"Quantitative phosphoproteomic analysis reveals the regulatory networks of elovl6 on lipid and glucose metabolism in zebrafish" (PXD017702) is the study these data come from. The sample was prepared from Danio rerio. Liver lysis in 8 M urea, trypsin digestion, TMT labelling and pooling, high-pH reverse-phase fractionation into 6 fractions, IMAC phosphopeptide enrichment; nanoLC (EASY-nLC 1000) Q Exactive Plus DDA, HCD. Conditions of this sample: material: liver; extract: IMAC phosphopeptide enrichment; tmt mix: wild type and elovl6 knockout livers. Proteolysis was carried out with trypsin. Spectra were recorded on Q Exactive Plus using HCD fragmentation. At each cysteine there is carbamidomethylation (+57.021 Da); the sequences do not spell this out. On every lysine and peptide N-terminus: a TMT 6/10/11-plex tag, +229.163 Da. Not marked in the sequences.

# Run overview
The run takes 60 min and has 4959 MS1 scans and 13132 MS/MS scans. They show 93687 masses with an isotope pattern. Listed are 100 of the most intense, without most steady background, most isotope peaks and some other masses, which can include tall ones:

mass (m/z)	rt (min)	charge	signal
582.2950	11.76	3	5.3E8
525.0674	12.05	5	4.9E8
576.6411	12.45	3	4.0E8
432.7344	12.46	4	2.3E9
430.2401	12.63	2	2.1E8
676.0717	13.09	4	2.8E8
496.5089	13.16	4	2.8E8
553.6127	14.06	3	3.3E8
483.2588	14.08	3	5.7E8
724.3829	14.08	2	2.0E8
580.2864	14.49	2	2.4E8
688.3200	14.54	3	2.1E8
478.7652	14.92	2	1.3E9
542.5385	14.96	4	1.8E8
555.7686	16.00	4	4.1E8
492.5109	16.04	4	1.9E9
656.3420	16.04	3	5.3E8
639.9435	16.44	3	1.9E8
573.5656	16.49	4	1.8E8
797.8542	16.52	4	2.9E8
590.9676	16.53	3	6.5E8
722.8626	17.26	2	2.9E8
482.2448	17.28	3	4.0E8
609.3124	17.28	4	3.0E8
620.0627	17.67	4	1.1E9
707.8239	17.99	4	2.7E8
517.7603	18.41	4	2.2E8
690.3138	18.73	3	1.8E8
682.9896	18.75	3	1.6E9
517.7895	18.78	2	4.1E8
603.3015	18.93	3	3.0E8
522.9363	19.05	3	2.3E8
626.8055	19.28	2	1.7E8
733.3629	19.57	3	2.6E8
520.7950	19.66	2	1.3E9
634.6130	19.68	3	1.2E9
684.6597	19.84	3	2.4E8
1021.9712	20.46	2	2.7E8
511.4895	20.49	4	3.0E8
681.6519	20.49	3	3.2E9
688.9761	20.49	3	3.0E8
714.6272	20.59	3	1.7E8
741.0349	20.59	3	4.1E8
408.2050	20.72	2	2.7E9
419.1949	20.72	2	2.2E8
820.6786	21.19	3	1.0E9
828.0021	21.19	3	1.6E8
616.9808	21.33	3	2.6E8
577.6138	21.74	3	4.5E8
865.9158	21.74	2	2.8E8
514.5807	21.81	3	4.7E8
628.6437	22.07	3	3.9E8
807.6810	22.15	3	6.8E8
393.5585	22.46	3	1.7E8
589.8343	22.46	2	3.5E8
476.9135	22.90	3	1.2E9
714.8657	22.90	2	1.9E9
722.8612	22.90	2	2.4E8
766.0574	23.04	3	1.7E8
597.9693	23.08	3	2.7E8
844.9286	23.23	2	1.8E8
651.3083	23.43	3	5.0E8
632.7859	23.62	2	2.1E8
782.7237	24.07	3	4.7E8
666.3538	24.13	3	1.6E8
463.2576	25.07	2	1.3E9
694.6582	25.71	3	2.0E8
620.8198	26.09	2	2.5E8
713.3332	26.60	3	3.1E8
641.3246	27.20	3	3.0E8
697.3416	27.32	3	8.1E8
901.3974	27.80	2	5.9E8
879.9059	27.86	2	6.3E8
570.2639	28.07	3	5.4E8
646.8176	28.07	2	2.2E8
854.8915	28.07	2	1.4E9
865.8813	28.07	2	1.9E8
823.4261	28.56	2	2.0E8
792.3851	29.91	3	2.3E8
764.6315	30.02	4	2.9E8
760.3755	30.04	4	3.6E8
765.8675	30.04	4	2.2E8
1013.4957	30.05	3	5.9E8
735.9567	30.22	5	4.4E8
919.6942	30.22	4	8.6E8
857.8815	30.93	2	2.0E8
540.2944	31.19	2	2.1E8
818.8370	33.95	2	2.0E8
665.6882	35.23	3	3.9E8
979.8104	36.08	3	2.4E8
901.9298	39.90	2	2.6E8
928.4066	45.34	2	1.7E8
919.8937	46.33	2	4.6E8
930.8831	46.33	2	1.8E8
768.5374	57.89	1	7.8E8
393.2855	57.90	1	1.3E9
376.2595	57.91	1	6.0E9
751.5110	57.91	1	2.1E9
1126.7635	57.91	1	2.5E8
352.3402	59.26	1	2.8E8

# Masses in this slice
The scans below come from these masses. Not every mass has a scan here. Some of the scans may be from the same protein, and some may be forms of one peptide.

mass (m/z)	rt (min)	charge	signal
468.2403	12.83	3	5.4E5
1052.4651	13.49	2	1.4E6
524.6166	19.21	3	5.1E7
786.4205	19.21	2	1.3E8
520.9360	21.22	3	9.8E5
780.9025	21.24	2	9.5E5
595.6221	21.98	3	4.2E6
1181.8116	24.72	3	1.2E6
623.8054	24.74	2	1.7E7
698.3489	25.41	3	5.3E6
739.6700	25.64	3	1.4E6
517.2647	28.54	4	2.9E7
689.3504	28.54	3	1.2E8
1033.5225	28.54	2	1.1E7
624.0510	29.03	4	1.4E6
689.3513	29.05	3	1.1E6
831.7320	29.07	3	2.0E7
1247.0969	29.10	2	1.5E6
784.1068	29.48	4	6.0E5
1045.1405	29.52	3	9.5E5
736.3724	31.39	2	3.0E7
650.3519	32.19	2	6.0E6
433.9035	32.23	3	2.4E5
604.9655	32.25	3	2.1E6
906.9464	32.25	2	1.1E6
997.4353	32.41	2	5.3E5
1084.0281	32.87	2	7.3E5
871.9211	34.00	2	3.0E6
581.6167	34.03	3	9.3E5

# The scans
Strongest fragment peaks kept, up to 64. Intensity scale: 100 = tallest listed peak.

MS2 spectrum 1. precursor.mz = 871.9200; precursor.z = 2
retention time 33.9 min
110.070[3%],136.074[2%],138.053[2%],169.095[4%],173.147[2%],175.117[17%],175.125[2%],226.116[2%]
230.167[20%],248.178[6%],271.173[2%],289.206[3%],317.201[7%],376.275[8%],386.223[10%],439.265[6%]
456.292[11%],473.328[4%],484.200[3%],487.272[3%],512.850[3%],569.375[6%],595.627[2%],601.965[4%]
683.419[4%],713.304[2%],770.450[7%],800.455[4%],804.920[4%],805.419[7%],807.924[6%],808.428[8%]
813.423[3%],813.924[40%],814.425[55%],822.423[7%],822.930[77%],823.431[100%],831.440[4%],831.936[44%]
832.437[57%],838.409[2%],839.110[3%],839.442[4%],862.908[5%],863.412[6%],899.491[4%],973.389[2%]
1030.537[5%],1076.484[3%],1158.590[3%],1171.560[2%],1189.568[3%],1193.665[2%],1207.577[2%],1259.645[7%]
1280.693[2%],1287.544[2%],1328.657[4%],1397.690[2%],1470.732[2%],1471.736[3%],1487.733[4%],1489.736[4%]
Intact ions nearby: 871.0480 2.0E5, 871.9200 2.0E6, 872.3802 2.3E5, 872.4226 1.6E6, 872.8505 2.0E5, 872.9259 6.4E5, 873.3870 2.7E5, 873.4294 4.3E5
First choice: SS[Phospho]TQMESNLPAIR
Confidence in the match: high, 98%
Protein: Breast cancer anti-estrogen resistance protein 1 (bcar1, A0A8M9PM80)
Labelled peaks: y1 175.117; cleaved tag 230.167; y2-17 271.173; a1 289.206; b1 317.201; b2-98 386.223; y4-17 439.265; y4 456.292; b2 484.200; b3-98 487.272; y5 569.375; y6 683.419; b4 713.304; y7 770.450; prec-98^2+ 822.930; prec-98^2+ iso1 823.431; prec-18^2+ 862.908; prec-17^2+ 863.412; y8 899.491; b6 973.389; y9 1030.537; b8-98 1076.484; y10 1158.590; b9-98 1189.568; y11 1259.645; b9 1287.544; y12-98 1328.657; b12-98 1470.732; b12-98 iso1 1471.736

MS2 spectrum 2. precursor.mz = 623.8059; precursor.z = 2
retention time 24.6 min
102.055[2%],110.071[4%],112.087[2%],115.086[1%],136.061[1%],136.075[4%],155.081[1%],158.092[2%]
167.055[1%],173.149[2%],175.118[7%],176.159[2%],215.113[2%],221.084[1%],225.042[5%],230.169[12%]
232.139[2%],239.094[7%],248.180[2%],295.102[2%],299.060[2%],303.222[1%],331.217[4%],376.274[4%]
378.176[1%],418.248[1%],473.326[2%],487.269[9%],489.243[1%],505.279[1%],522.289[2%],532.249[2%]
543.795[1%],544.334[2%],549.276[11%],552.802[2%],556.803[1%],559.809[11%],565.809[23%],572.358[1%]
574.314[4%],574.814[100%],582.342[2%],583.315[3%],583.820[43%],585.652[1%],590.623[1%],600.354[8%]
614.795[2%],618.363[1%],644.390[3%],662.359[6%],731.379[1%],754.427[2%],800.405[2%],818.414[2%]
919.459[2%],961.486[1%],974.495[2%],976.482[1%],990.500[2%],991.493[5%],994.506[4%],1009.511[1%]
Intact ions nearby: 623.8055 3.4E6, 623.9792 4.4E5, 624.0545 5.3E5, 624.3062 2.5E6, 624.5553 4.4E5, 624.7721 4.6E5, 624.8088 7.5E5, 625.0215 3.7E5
First choice: TSS[Phospho]LPGYGR
Confidence in the match: high, 98%
Protein: Actin-binding LIM protein 1 isoform X1 (ablim1b, A0AC58GVF0)
Labelled peaks: immonium R-17 112.087; immonium Y 136.075; int(PG) 155.081; y1-17 158.092; y1 175.118; y2-17 215.113; cleaved tag 230.169; y2 232.139; a1 303.222; b1 331.217; y3-17 378.176; b2 418.248; b3-98 487.269; y5-17 532.249; y5 549.276; prec-98^2+ 574.814; b4-98 600.354; prec-18^2+ 614.795; y6 662.359; y7-98 731.379; b6-98 754.427; y8-98 818.414

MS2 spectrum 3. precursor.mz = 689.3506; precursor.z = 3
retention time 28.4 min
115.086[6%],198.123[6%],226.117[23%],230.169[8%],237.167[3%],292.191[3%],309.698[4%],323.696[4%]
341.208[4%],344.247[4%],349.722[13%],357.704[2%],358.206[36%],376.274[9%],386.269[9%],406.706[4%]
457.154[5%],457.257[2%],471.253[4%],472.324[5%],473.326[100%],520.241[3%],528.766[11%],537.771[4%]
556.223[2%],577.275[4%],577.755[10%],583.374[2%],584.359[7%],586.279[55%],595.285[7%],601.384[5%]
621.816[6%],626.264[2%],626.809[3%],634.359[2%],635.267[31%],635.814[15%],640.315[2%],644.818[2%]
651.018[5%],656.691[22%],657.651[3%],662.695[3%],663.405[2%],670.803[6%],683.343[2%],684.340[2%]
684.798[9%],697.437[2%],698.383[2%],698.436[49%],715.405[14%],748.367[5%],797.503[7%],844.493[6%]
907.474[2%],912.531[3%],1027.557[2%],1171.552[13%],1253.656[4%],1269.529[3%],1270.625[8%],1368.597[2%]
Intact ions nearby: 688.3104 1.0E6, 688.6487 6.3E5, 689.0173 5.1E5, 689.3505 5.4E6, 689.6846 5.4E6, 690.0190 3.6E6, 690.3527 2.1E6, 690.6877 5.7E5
First choice: RPYS[Phospho]PEDDVPQPK
Confidence in the match: high, 99%
Protein: Bifunctional polynucleotide phosphatase/kinase (pnkp, A0A0R4IRS4)
Labelled peaks: int(PQ-28) 198.123; int(PQ) 226.117; cleaved tag 230.169; y2^2+ 237.167; b3^2+ 323.696; y4-17^2+ 341.208; y4^2+ 349.722; b4-98^2+ 358.206; y1 376.274; b1 386.269; int(PEDD) 457.154; b6-98^2+ 471.253; y2 473.326; b6^2+ 520.241; b7-98^2+ 528.766; int(PEDDV) 556.223; b7^2+ 577.755; y3-18 583.374; y3-17 584.359; b8-98^2+ 586.279; y3 601.384; b8-18^2+ 626.264; b8^2+ 635.267; b9-98^2+ 635.814; prec-98^3+ 656.691; prec-18^3+ 683.343; b10-98^2+ 684.340; b9^2+ 684.798; y4 698.436; b4-98 715.405; b11-98^2+ 748.367; y5 797.503; y6 912.531; y7 1027.557; b8-98 1171.552; y9 1253.656; b8 1269.529; b9-98 1270.625; b9 1368.597

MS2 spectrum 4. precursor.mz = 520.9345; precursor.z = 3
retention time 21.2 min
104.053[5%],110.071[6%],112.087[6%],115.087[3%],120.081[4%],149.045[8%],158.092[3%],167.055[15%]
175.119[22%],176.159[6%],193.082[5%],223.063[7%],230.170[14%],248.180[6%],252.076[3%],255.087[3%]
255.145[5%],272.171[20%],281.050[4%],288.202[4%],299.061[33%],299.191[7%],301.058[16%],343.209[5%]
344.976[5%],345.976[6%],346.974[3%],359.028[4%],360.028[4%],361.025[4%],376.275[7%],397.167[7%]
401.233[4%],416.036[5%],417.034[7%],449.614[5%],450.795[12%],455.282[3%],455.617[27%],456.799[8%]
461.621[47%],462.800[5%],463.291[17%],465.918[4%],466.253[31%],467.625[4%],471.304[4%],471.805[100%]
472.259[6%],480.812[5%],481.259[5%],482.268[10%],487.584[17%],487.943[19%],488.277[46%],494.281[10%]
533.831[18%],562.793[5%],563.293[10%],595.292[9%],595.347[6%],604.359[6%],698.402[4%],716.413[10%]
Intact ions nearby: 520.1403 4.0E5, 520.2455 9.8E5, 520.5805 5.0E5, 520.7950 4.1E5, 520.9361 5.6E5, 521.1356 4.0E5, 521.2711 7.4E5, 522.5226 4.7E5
First choice: S[Phospho]PS[Phospho]KTVAPR
Confidence in the match: fairly high, 90%
Alternatives: S[Phospho]PSKT[Phospho]VAPR - very low, 5%
Protein: Protein transport protein Sec61 subunit beta (sec61b, Q6DGH3)
Labelled peaks for the first candidate: immonium R-17 112.087; y1-17 158.092; y1 175.119; cleaved tag 230.170; y2-17 255.145; y2 272.171; y3 343.209; b1 397.167; y6^2+ 450.795; prec-98^3+ 488.277; y8-98^2+ 533.831

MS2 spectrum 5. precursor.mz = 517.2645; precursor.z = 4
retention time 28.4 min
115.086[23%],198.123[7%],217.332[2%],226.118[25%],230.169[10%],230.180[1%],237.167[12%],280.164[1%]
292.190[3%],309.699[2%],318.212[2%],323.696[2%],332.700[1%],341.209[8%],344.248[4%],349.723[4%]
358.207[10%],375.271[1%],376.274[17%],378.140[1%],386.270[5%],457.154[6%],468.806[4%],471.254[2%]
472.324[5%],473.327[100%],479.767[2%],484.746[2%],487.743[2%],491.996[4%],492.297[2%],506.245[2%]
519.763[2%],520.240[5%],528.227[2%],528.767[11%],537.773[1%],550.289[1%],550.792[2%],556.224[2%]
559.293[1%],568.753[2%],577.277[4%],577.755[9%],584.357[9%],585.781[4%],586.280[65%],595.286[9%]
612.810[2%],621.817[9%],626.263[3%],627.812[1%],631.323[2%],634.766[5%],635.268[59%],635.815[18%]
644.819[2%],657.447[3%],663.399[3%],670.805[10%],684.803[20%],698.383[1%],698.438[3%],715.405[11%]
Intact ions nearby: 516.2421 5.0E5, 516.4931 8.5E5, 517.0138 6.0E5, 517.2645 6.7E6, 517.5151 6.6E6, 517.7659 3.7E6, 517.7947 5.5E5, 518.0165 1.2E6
Same neutral mass as scan 3, in a different charge state and at about the same time. The peaks in common include scan 3's b7^2+, b8^2+, b9^2+, y1, y2, y2^2+, y4 and y4^2+.
First choice: RPYS[Phospho]PEDDVPQPK
Confidence in the match: high, 99%
Protein: Bifunctional polynucleotide phosphatase/kinase (pnkp, A0A0R4IRS4)
Labelled peaks: int(PQ-28) 198.123; int(PQ) 226.118; cleaved tag 230.169; y2^2+ 237.167; b3^2+ 323.696; y4-17^2+ 341.209; y4^2+ 349.723; b4-98^2+ 358.207; y1 376.274; b1 386.270; int(PEDD) 457.154; b6-98^2+ 471.254; y2 473.327; b6^2+ 520.240; b7-98^2+ 528.767; int(PEDDV) 556.224; b7-18^2+ 568.753; b7^2+ 577.755; y3-17 584.357; b8-98^2+ 586.280; b8-18^2+ 626.263; b8^2+ 635.268; b9-98^2+ 635.815; b9^2+ 684.803; y4 698.438; b4-98 715.405

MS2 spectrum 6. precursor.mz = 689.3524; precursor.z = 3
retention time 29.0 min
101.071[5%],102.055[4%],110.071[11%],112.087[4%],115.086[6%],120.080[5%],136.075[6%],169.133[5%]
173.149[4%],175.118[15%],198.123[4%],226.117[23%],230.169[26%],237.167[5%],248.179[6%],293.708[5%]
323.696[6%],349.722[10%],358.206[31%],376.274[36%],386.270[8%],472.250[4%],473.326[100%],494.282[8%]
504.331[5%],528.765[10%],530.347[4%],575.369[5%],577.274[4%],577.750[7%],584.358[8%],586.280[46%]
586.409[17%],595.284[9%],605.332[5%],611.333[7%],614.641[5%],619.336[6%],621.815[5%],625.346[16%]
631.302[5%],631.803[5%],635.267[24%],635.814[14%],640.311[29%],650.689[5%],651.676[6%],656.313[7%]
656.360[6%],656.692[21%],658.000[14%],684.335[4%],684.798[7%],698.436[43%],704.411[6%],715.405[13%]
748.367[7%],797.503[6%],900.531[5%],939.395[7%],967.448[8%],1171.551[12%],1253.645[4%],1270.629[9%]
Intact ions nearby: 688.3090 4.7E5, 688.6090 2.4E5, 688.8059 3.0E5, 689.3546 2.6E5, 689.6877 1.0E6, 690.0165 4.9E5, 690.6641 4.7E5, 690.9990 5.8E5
Same precursor as scan 3. The peaks in common include that scan's b9^2+, y1, y2, y2^2+, y4, y4^2+, y5 and y9.
First choice: RPYS[Phospho]PEDDVPQPK
Confidence in the match: high, 99%
Protein: Bifunctional polynucleotide phosphatase/kinase (pnkp, A0A0R4IRS4)
Labelled peaks: immonium Q 101.071; immonium E 102.055; immonium R-17 112.087; immonium Y 136.075; int(PQ-28) 198.123; int(PQ) 226.117; cleaved tag 230.169; y2^2+ 237.167; b3^2+ 323.696; y4^2+ 349.722; b4-98^2+ 358.206; y1 376.274; b1 386.270; y2 473.326; b7-98^2+ 528.765; b7^2+ 577.750; y3-17 584.358; b8-98^2+ 586.280; b8^2+ 635.267; b9-98^2+ 635.814; prec-98^3+ 656.692; b10-98^2+ 684.335; b9^2+ 684.798; y4 698.436; b4-98 715.405; b11-98^2+ 748.367; y5 797.503; b8-98 1171.551; y9 1253.645; b9-98 1270.629

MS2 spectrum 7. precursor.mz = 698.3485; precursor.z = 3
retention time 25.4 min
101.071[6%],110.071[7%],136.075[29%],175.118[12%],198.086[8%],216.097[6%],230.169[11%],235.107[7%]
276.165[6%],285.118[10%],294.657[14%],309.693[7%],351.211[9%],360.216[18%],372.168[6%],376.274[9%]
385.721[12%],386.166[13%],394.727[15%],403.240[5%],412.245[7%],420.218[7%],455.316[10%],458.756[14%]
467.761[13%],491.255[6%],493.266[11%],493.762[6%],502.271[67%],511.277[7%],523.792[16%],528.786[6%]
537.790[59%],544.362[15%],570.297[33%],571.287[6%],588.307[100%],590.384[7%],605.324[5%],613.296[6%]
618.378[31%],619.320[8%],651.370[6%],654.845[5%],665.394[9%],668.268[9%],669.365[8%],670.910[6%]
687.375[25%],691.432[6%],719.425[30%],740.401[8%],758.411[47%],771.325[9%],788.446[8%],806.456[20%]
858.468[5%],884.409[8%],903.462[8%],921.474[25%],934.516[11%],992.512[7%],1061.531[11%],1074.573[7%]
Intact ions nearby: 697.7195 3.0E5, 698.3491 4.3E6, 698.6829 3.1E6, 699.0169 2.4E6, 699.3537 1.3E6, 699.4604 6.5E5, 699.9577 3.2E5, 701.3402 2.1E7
First choice: not identified

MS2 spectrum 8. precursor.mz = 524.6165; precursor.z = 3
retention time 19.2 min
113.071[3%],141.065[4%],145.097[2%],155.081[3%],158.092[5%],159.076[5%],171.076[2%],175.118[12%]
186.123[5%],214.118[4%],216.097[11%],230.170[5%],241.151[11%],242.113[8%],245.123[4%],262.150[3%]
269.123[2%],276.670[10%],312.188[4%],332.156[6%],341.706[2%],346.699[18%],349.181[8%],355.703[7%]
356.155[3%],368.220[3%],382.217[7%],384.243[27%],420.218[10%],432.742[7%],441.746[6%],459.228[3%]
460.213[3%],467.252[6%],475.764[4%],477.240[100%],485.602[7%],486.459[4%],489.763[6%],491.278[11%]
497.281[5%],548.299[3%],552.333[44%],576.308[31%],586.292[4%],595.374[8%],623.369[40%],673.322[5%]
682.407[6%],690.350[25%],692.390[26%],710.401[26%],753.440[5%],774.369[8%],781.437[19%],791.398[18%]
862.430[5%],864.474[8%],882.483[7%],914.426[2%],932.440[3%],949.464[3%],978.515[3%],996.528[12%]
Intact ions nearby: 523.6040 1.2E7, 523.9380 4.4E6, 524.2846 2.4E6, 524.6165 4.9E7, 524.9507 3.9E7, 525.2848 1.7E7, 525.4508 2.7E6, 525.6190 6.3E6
First choice: PGPAASATNVGASSR
Confidence in the match: high, 99%
Protein: Protein transport protein Sec61 subunit beta (sec61b, Q6DGH3)
Labelled peaks: int(AS-18) 141.065; int(GP) 155.081; y1-17 158.092; int(AS) 159.076; y1 175.118; int(NV-28) 186.123; int(NV) 214.118; int(TN) 216.097; cleaved tag 230.170; y2-17 245.123; y2 262.150; y3-17 332.156; y3 349.181; b2 384.243; y4 420.218; y5-18 459.228; y5-17 460.213; y5 477.240; b4 552.333; y6 576.308; y13-17^2+ 586.292; a5 595.374; b5 623.369; y7-17 673.322; a6 682.407; y7 690.350; b6-18 692.390; b6 710.401; a7 753.440; y8-17 774.369; b7 781.437; y8 791.398; y9 862.430; b8-18 864.474; b8 882.483; y10-17 932.440; y10 949.464; b9-18 978.515; b9 996.528

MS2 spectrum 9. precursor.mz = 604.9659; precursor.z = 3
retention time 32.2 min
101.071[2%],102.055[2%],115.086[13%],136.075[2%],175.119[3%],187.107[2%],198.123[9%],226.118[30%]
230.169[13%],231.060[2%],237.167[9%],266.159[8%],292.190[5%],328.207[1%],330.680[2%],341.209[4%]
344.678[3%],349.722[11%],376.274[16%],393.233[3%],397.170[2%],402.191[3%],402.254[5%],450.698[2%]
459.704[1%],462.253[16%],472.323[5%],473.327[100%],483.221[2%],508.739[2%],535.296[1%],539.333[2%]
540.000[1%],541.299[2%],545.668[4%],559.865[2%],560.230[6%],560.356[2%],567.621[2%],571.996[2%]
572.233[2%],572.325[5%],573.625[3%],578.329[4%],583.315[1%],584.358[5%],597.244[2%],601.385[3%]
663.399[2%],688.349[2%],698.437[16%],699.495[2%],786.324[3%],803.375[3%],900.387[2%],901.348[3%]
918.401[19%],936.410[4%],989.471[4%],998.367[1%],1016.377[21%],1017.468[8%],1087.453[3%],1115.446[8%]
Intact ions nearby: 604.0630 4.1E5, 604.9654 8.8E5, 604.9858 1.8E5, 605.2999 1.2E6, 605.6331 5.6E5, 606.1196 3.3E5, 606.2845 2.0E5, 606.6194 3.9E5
Against scan 5, the neutral mass is about 253.15 Da lighter. Recurring here: scan 5's y1, y2, y2^2+, y4 and y4^2+.
First choice: YS[Phospho]PEDDVPQPK
Confidence in the match: high, 99%
Protein: Bifunctional polynucleotide phosphatase/kinase (pnkp, A0A0R4IRS4)
Labelled peaks: immonium Q 101.071; immonium E 102.055; immonium Y 136.075; int(PQ-28) 198.123; int(PQ) 226.118; cleaved tag 230.169; int(DD) 231.060; y2^2+ 237.167; y4-17^2+ 341.209; y4^2+ 349.722; y1 376.274; b1 393.233; b2-98 462.253; y2 473.327; b2 560.230; y3-17 584.358; y3 601.385; b4-98 688.349; y4 698.437; b4 786.324; b5-98 803.375; b5 901.348; b6-98 918.401; b6-18 998.367; b6 1016.377; b7-98 1017.468; a7 1087.453; b7 1115.446

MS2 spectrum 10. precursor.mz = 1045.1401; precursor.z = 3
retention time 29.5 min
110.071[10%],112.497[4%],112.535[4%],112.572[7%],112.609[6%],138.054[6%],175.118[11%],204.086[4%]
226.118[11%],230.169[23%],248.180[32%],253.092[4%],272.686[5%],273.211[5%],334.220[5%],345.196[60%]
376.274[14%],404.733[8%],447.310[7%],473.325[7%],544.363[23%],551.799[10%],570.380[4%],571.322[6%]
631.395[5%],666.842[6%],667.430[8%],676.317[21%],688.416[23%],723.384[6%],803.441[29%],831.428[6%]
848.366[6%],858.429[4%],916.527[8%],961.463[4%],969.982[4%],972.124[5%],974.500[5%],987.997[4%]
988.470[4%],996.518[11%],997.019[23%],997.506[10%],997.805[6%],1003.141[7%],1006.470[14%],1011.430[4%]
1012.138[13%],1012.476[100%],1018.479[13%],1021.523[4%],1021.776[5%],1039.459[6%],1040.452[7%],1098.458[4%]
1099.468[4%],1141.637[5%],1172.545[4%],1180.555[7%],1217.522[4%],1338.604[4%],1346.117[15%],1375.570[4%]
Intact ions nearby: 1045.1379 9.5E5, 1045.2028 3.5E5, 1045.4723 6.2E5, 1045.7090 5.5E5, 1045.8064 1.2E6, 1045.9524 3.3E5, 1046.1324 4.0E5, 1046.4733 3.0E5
First choice: N[Deamidated]GLHRPQS[Phospho]TELSQYNSYGDVCGGQR
Confidence in the match: fairly high, 90%
Protein: Actin-binding LIM protein 1 isoform X1 (ablim1b, A0AC58GVF0)
Labelled peaks: immonium H 110.071; y1 175.118; int(PQ) 226.118; cleaved tag 230.169; b1 345.196; b5^2+ 404.733; b8-98^2+ 551.799; b10-98^2+ 666.842; y6 676.317; b11-98^2+ 723.384; y8 848.366; y9 1011.430; prec-98^3+ 1012.476; b15^2+ 1018.479; prec-17^3+ 1039.459; y10 1098.458; y10 iso1 1099.468; b19-98^2+ 1180.555; b22-98^2+ 1338.604; y24-98^2+ 1346.117; y12 1375.570

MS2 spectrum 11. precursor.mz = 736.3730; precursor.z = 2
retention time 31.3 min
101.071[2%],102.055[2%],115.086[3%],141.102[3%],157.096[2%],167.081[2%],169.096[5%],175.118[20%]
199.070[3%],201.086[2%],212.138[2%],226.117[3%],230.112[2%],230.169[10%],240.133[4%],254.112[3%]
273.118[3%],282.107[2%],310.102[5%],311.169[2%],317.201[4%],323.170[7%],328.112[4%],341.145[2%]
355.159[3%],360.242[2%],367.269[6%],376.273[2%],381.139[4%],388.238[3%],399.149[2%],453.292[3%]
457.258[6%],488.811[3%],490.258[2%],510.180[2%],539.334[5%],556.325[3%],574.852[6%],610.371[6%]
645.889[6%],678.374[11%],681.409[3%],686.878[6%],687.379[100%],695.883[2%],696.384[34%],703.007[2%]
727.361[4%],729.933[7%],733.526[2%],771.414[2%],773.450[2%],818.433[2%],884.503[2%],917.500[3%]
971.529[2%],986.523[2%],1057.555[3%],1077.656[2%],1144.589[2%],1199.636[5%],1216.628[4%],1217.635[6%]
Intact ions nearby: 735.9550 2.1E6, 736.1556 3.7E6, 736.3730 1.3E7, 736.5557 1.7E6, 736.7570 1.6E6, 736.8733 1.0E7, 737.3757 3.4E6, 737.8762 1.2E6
First choice: SAS[Phospho]VTNLSLDR
Confidence in the match: high, 99%
Protein: 1-phosphatidylinositol 3-phosphate 5-kinase (pikfyve, A0A8M3BCH5)
Labelled peaks: y1 175.118; cleaved tag 230.169; y2-17 273.118; b1 317.201; a2 360.242; b2 388.238; b3-98 457.258; y4 490.258; b4-98 556.325; prec-98^2+ 687.379; prec-18^2+ 727.361; b6-98 771.414; y7 818.433; b7-98 884.503; y8 917.500; b8-98 971.529; y9-98 986.523; y10-98 1057.555; b10-98 1199.636

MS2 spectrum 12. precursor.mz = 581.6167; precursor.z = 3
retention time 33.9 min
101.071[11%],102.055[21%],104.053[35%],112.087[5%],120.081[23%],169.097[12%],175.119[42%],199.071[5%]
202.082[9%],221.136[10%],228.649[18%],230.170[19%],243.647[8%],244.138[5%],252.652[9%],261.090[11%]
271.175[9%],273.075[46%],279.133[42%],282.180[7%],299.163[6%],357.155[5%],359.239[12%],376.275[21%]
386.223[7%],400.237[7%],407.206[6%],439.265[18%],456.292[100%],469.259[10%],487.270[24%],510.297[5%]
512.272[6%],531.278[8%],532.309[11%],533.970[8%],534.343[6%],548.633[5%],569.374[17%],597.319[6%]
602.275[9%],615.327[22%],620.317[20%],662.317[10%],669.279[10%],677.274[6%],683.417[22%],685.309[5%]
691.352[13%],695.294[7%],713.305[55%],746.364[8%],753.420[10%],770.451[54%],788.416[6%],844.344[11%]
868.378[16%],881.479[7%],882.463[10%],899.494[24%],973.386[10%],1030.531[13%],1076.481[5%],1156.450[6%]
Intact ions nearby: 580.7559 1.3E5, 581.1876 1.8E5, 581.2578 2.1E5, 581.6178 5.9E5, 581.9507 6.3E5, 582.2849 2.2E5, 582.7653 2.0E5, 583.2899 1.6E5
Same neutral mass as scan 1, at another charge and at about the same time. Recurring here: scan 1's b6, y1, y4, y5, y6, y7, y8 and y9.
First choice: SS[Phospho]TQMESNLPAIR
Confidence in the match: medium, 70%
Alternatives: S[Phospho]STQMESNLPAIR - very low, 30%
Protein: Breast cancer anti-estrogen resistance protein 1 (bcar1, A0A8M9PM80)
Labelled peaks for the first candidate: immonium Q 101.071; immonium E 102.055; immonium M 104.053; immonium R-17 112.087; int(PA) 169.097; y1 175.119; int(SN) 202.082; y4^2+ 228.649; cleaved tag 230.170; int(ME) 261.090; y2-17 271.175; int(LPA) 282.180; y3 359.239; b2-98 386.223; y4-17 439.265; y4 456.292; b3-98 487.270; y5 569.374; b4-98 615.327; y6 683.417; a4 685.309; b4-18 695.294; b4 713.305; b5-98 746.364; y7-17 753.420; y7 770.451; b5 844.344; y8-18 881.479; y8-17 882.463; y8 899.494; b6 973.386; y9 1030.531; b8-98 1076.481; b8-18 1156.450

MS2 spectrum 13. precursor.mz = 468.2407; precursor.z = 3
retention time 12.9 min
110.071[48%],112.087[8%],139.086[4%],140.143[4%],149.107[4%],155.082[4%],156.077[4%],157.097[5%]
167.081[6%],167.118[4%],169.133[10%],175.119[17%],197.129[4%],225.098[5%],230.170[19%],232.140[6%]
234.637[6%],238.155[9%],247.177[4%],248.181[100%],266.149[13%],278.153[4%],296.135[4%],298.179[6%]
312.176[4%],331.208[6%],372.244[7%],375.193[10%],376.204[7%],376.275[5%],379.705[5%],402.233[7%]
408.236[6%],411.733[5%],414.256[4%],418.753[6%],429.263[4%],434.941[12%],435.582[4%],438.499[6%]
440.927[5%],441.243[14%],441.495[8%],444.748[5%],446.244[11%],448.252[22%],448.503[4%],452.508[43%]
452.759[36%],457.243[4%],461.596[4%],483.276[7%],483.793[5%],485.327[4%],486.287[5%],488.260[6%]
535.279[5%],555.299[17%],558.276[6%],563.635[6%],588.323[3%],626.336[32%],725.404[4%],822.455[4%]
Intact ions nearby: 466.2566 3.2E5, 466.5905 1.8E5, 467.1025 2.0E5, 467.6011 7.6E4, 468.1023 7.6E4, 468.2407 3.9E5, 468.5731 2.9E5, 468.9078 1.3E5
First choice: PSS[Phospho]PVASHVGR
Confidence in the match: high, 98%
Protein: Ubiquitin carboxyl-terminal hydrolase BAP1 (bap1, A1L2G3)
Labelled peaks: immonium H 110.071; immonium R-17 112.087; y1 175.119; cleaved tag 230.170; y2 232.140; y4^2+ 234.637; y5^2+ 278.153; int(ASH) 296.135; y3 331.208; y8^2+ 411.733; b2 414.256; prec-98^3+ 435.582; y9-98^2+ 446.244; b3-98 483.276; y5 555.299; y6 626.336; y7 725.404; y8 822.455

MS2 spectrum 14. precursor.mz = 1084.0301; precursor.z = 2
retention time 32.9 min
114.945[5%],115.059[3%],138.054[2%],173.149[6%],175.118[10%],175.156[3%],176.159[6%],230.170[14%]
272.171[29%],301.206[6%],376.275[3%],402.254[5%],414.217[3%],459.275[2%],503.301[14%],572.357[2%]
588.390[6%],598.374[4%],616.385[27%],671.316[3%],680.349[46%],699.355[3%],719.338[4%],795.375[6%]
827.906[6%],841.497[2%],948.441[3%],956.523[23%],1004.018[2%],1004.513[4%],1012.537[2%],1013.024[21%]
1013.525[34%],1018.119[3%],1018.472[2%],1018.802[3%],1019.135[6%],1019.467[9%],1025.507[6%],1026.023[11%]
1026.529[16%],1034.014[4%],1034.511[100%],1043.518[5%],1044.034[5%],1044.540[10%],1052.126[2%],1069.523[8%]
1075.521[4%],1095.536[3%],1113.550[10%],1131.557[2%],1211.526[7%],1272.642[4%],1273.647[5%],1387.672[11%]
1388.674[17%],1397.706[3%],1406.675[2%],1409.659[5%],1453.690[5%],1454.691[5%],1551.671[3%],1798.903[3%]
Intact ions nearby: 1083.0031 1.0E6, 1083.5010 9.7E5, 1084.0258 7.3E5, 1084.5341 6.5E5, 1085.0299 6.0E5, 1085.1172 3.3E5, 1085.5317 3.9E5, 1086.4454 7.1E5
First choice: ATTLPQDPSSLSAETS[Phospho]PR
Confidence in the match: low, 60%
Alternatives: ATTLPQDPSS[Phospho]LSAETSPR - very low, 10%; ATTLPQDPSSLS[Phospho]AETSPR - very low, 5%; ATTLPQDPS[Phospho]SLSAETSPR - very low, 5%; other - very low, 20%
Protein: Actin-binding LIM protein 1 isoform X1 (ablim1b, A0AC58GVF0)
Labelled peaks for the first candidate: y1 175.118; cleaved tag 230.170; y2 272.171; b1 301.206; b2 402.254; b3 503.301; a4 588.390; b4-18 598.374; b4 616.385; b6 841.497; b7 956.523; y11-98 1113.550; y11 1211.526; y14-98 1453.690; y14-98 iso1 1454.691; y14 1551.671

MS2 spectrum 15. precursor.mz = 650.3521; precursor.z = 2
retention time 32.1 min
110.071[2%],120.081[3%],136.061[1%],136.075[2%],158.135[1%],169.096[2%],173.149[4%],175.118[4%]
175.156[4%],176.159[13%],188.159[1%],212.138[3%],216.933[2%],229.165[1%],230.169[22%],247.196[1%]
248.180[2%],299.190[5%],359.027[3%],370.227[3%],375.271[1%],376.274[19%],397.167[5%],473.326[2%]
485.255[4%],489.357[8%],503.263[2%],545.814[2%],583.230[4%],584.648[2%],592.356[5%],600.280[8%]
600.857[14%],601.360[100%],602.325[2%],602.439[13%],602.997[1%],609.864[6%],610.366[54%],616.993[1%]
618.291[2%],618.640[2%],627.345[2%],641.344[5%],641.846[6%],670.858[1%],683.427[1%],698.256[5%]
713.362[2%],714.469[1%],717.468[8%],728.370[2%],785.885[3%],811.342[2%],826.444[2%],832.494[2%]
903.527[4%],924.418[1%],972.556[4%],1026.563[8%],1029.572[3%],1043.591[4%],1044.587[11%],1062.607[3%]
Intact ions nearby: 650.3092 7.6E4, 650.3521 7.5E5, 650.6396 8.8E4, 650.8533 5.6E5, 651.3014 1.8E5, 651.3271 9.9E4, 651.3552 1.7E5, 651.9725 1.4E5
First choice: S[Phospho]ADDIIK
Confidence in the match: high, 99%
Protein: Actin-binding LIM protein 1 isoform X1 (ablim1b, A0AC58GVF0)
Labelled peaks: cleaved tag 230.169; b2-98 370.227; y1 376.274; b1 397.167; b3-98 485.255; y2 489.357; b3 583.230; b4-98 600.280; prec-98^2+ 601.360; y3 602.439; prec-18^2+ 641.344; prec-18^2+ iso1 641.846; b4 698.256; b5-98 713.362; y4 717.468; b5 811.342; b6-98 826.444; y5 832.494; y6 903.527; b6 924.418

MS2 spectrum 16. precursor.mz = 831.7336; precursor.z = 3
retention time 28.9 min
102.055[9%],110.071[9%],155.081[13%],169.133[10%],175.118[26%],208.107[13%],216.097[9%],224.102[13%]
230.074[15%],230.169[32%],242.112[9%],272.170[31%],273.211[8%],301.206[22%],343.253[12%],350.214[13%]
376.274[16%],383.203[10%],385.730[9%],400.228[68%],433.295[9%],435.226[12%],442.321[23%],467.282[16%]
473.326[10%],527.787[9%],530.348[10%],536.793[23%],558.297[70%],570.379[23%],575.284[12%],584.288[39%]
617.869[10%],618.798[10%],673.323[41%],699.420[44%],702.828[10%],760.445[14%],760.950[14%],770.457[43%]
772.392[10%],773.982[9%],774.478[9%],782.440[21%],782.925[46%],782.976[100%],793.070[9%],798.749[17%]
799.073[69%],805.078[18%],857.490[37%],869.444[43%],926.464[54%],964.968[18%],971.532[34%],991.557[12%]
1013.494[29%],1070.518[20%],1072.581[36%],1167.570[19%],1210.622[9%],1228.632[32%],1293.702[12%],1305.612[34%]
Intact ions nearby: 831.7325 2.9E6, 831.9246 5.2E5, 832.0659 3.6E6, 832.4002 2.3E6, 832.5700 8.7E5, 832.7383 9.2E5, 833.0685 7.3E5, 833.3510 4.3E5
First choice: LVQEASNTSS[Phospho]PGSGPVDGTPQR
Confidence in the match: fairly high, 95%
Protein: Signal transducer and activator of transcription (stat5b, Q68SP2)
Labelled peaks: immonium E 102.055; int(PG) 155.081; y1 175.118; int(NT) 216.097; int(PGS-18) 224.102; cleaved tag 230.169; int(PGS) 242.112; b1 343.253; y3-17 383.203; y3 400.228; y8^2+ 435.226; b2 442.321; y5 558.297; b3 570.379; y12-18^2+ 575.284; y12^2+ 584.288; y13-98^2+ 618.798; y6 673.323; b4 699.420; b5 770.457; y7 772.392; prec-98^3+ 799.073; b6 857.490; y8 869.444; y9 926.464; b7 971.532; y10 1013.494; y11 1070.518; b8 1072.581; y12 1167.570; b10-98 1228.632

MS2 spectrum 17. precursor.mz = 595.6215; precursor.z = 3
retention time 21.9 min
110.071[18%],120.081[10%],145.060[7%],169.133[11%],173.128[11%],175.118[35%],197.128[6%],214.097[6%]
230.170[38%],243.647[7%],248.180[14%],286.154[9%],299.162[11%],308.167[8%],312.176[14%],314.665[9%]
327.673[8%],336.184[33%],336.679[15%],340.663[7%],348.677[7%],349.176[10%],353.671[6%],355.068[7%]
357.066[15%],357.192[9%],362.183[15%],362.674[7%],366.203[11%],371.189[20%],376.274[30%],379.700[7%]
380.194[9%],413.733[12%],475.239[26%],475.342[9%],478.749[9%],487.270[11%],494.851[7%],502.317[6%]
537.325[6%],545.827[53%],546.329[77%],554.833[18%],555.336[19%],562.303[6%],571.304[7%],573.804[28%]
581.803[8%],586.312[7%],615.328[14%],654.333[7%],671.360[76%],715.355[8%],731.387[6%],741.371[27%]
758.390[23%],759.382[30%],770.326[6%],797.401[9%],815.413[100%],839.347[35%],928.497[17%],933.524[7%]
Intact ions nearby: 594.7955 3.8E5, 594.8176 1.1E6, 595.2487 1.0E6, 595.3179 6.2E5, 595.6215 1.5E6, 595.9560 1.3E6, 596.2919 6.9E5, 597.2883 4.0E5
First choice: S[Phospho]TSQGSIGSPVYHR
Confidence in the match: medium, 70%
Alternatives: STS[Phospho]QGSIGSPVYHR - very low, 20%; ST[Phospho]SQGSIGSPVYHR - very low, 10%
Protein: Actin-binding LIM protein 1 isoform X1 (ablim1b, A0AC58GVF0)
Labelled peaks for the first candidate: immonium H 110.071; int(GS) 145.060; int(PV-28) 169.133; y1 175.118; int(PV) 197.128; cleaved tag 230.170; y2 312.176; y5-17^2+ 327.673; y5^2+ 336.184; y6-17^2+ 371.189; y6^2+ 379.700; y3 475.239; b3-98 487.270; b4-98 615.328; y5-17 654.333; y5 671.360; y6-17 741.371; y6 758.390; b6-98 759.382; b5 770.326; y7-18 797.401; y7 815.413; b6-18 839.347; y8 928.497

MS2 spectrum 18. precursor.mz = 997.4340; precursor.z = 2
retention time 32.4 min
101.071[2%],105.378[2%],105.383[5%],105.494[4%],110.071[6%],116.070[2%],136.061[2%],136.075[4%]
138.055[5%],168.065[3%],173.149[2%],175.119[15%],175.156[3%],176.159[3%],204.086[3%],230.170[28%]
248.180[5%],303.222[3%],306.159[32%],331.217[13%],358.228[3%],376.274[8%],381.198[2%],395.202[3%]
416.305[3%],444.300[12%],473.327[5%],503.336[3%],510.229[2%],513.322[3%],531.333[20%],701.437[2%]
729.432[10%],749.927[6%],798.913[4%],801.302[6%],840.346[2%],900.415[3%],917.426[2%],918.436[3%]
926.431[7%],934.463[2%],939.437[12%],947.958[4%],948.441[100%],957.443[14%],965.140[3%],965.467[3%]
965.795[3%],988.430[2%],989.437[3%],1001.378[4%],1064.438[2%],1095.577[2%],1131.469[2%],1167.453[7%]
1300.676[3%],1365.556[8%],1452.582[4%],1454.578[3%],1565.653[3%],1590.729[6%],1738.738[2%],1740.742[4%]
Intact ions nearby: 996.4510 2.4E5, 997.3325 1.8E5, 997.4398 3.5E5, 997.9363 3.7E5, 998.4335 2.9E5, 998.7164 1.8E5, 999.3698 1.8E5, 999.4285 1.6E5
First choice: TLSPTPS[Phospho]AEGCYDMR
Confidence in the match: high, 98%
Protein: Actin-binding LIM protein 1 isoform X1 (ablim1b, A0AC58GVF0)
Labelled peaks: immonium Y 136.075; y1 175.119; cleaved tag 230.170; a1 303.222; y2 306.159; b1 331.217; a2 416.305; b2 444.300; a3 503.336; b3-18 513.322; b3 531.333; a5 701.437; b5 729.432; y6 801.302; prec-98^2+ 948.441; prec-18^2+ 988.430; y8 1001.378; b9-98 1095.577; y10-98 1167.453; y12-98 1365.556; y13-98 1452.582; b13-98 1590.729

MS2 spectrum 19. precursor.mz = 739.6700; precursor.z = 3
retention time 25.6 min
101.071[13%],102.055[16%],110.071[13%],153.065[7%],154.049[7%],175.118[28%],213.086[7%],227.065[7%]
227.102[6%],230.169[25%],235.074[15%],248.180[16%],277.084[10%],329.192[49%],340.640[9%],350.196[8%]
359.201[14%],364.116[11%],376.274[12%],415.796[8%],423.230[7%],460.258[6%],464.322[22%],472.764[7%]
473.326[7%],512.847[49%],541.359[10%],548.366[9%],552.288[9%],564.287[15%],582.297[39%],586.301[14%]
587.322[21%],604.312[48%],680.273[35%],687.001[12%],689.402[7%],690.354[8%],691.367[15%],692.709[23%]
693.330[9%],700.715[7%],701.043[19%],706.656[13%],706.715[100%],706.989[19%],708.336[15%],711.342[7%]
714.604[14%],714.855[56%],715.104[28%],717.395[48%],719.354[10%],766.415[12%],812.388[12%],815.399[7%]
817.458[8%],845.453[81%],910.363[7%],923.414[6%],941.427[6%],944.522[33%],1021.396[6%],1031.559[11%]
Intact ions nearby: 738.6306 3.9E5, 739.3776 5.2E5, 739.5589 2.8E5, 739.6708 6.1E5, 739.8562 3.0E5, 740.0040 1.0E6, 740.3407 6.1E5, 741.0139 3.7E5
First choice: TEGSLQVSM[Oxidation]ETEPSS[Phospho]PGR
Confidence in the match: fairly high, 90%
Alternatives: TEGSLQVSM[Oxidation]ETEPS[Phospho]SPGR - very low, 5%
Protein: Uncharacterized protein acin1a isoform X1 (acin1a, A0A8M2BIJ9)
Labelled peaks for the first candidate: immonium Q 101.071; immonium E 102.055; y1 175.118; cleaved tag 230.169; y3 329.192; y6^2+ 340.640; int(SM[Oxidation]E) 364.116; b2 460.258; y6-98 582.297; b4-18 586.301; b4 604.312; y6 680.273; a5 689.402; y7-98 711.342; b5 717.395; y8-98 812.388; a6 817.458; b6 845.453; y8 910.363; y9-98 941.427; b7 944.522; y9-18 1021.396; b8 1031.559

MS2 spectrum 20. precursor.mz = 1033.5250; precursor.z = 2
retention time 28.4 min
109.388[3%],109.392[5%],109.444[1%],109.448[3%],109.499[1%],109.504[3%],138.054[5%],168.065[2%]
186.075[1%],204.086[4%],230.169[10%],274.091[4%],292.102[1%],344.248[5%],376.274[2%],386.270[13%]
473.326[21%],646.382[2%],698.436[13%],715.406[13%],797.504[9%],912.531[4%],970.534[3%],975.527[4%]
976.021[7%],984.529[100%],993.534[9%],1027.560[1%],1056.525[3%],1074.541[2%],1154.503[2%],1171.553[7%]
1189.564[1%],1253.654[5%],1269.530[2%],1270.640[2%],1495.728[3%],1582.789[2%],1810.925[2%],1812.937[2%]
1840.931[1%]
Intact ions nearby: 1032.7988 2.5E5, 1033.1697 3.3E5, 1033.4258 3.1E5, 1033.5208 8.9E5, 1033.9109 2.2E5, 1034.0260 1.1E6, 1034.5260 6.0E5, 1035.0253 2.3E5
Same neutral mass as scan 6, in a different charge state. The peaks in common include scan 6's b1, y1, y2, y4, y5 and y9.
First choice: RPYS[Phospho]PEDDVPQPK
Confidence in the match: high, 99%
Protein: Bifunctional polynucleotide phosphatase/kinase (pnkp, A0A0R4IRS4)
Labelled peaks: cleaved tag 230.169; y1 376.274; b1 386.270; y2 473.326; b3 646.382; y4 698.436; b4-98 715.406; y5 797.504; y6 912.531; prec-98^2+ 984.529; y7 1027.560; b7-98 1056.525; b7 1154.503; b8-98 1171.553; y9 1253.654; b8 1269.530; b11-98 1495.728; y12-98 1582.789

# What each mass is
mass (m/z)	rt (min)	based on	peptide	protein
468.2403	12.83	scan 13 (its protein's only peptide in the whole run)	PSS[Phospho]PVASHVGR	bap1 (rests on one peptide)
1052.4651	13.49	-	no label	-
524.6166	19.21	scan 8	PGPAASATNVGASSR	sec61b
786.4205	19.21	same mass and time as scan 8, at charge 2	PGPAASATNVGASSR	sec61b
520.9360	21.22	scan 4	S[Phospho]PS[Phospho]KTVAPR (site uncertain)	sec61b
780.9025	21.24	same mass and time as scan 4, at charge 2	S[Phospho]PS[Phospho]KTVAPR (site uncertain)	sec61b
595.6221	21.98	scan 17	S[Phospho]TSQGSIGSPVYHR (site uncertain)	ablim1b
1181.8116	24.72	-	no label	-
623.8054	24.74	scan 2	TSS[Phospho]LPGYGR	ablim1b
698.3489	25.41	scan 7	no label	-
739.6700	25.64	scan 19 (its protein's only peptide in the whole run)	TEGSLQVSM[Oxidation]ETEPSS[Phospho]PGR (site uncertain)	acin1a (rests on one peptide)
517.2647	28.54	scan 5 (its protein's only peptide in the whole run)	RPYS[Phospho]PEDDVPQPK	pnkp (rests on one peptide)
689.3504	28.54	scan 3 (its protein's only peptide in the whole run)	RPYS[Phospho]PEDDVPQPK	pnkp (rests on one peptide)
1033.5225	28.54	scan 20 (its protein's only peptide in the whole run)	RPYS[Phospho]PEDDVPQPK	pnkp (rests on one peptide)
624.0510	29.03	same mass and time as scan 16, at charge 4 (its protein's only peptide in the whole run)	LVQEASNTSS[Phospho]PGSGPVDGTPQR	stat5b (rests on one peptide)
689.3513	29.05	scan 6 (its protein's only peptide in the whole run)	RPYS[Phospho]PEDDVPQPK	pnkp (rests on one peptide)
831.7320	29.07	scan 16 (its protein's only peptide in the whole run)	LVQEASNTSS[Phospho]PGSGPVDGTPQR	stat5b (rests on one peptide)
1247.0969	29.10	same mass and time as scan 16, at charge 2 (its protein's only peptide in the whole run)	LVQEASNTSS[Phospho]PGSGPVDGTPQR	stat5b (rests on one peptide)
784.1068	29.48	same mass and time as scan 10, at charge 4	N[Deamidated]GLHRPQS[Phospho]TELSQYNSYGDVCGGQR	ablim1b
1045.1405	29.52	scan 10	N[Deamidated]GLHRPQS[Phospho]TELSQYNSYGDVCGGQR	ablim1b
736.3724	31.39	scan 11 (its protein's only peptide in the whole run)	SAS[Phospho]VTNLSLDR	pikfyve (rests on one peptide)
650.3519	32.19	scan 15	S[Phospho]ADDIIK	ablim1b
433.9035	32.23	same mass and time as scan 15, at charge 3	S[Phospho]ADDIIK	ablim1b
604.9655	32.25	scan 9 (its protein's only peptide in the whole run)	YS[Phospho]PEDDVPQPK	pnkp (rests on one peptide)
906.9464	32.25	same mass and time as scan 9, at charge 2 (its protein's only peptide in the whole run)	YS[Phospho]PEDDVPQPK	pnkp (rests on one peptide)
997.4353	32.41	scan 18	TLSPTPS[Phospho]AEGCYDMR	ablim1b
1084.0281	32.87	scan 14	ATTLPQDPSSLSAETS[Phospho]PR (site uncertain)	ablim1b
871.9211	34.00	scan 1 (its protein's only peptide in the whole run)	SS[Phospho]TQMESNLPAIR	bcar1 (rests on one peptide)
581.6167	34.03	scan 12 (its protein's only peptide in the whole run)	SS[Phospho]TQMESNLPAIR (site uncertain)	bcar1 (rests on one peptide)

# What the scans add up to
- Scans 2, 10, 14, 15, 17 and 18: 6 peptides of Actin-binding LIM protein 1 isoform X1 (ablim1b, A0AC58GVF0). These scans cover residues 497-529, 536-549, 660-666 and 775-808 of its 900 residues.
- Scans 3, 5, 6, 9 and 20: 2 peptides of Bifunctional polynucleotide phosphatase/kinase (pnkp, A0A0R4IRS4). These scans cover residues 152-164 of its 588 residues.
- Scans 4 and 8: 2 peptides of Protein transport protein Sec61 subunit beta (sec61b, Q6DGH3). These scans cover residues 2-25 of its 97 residues.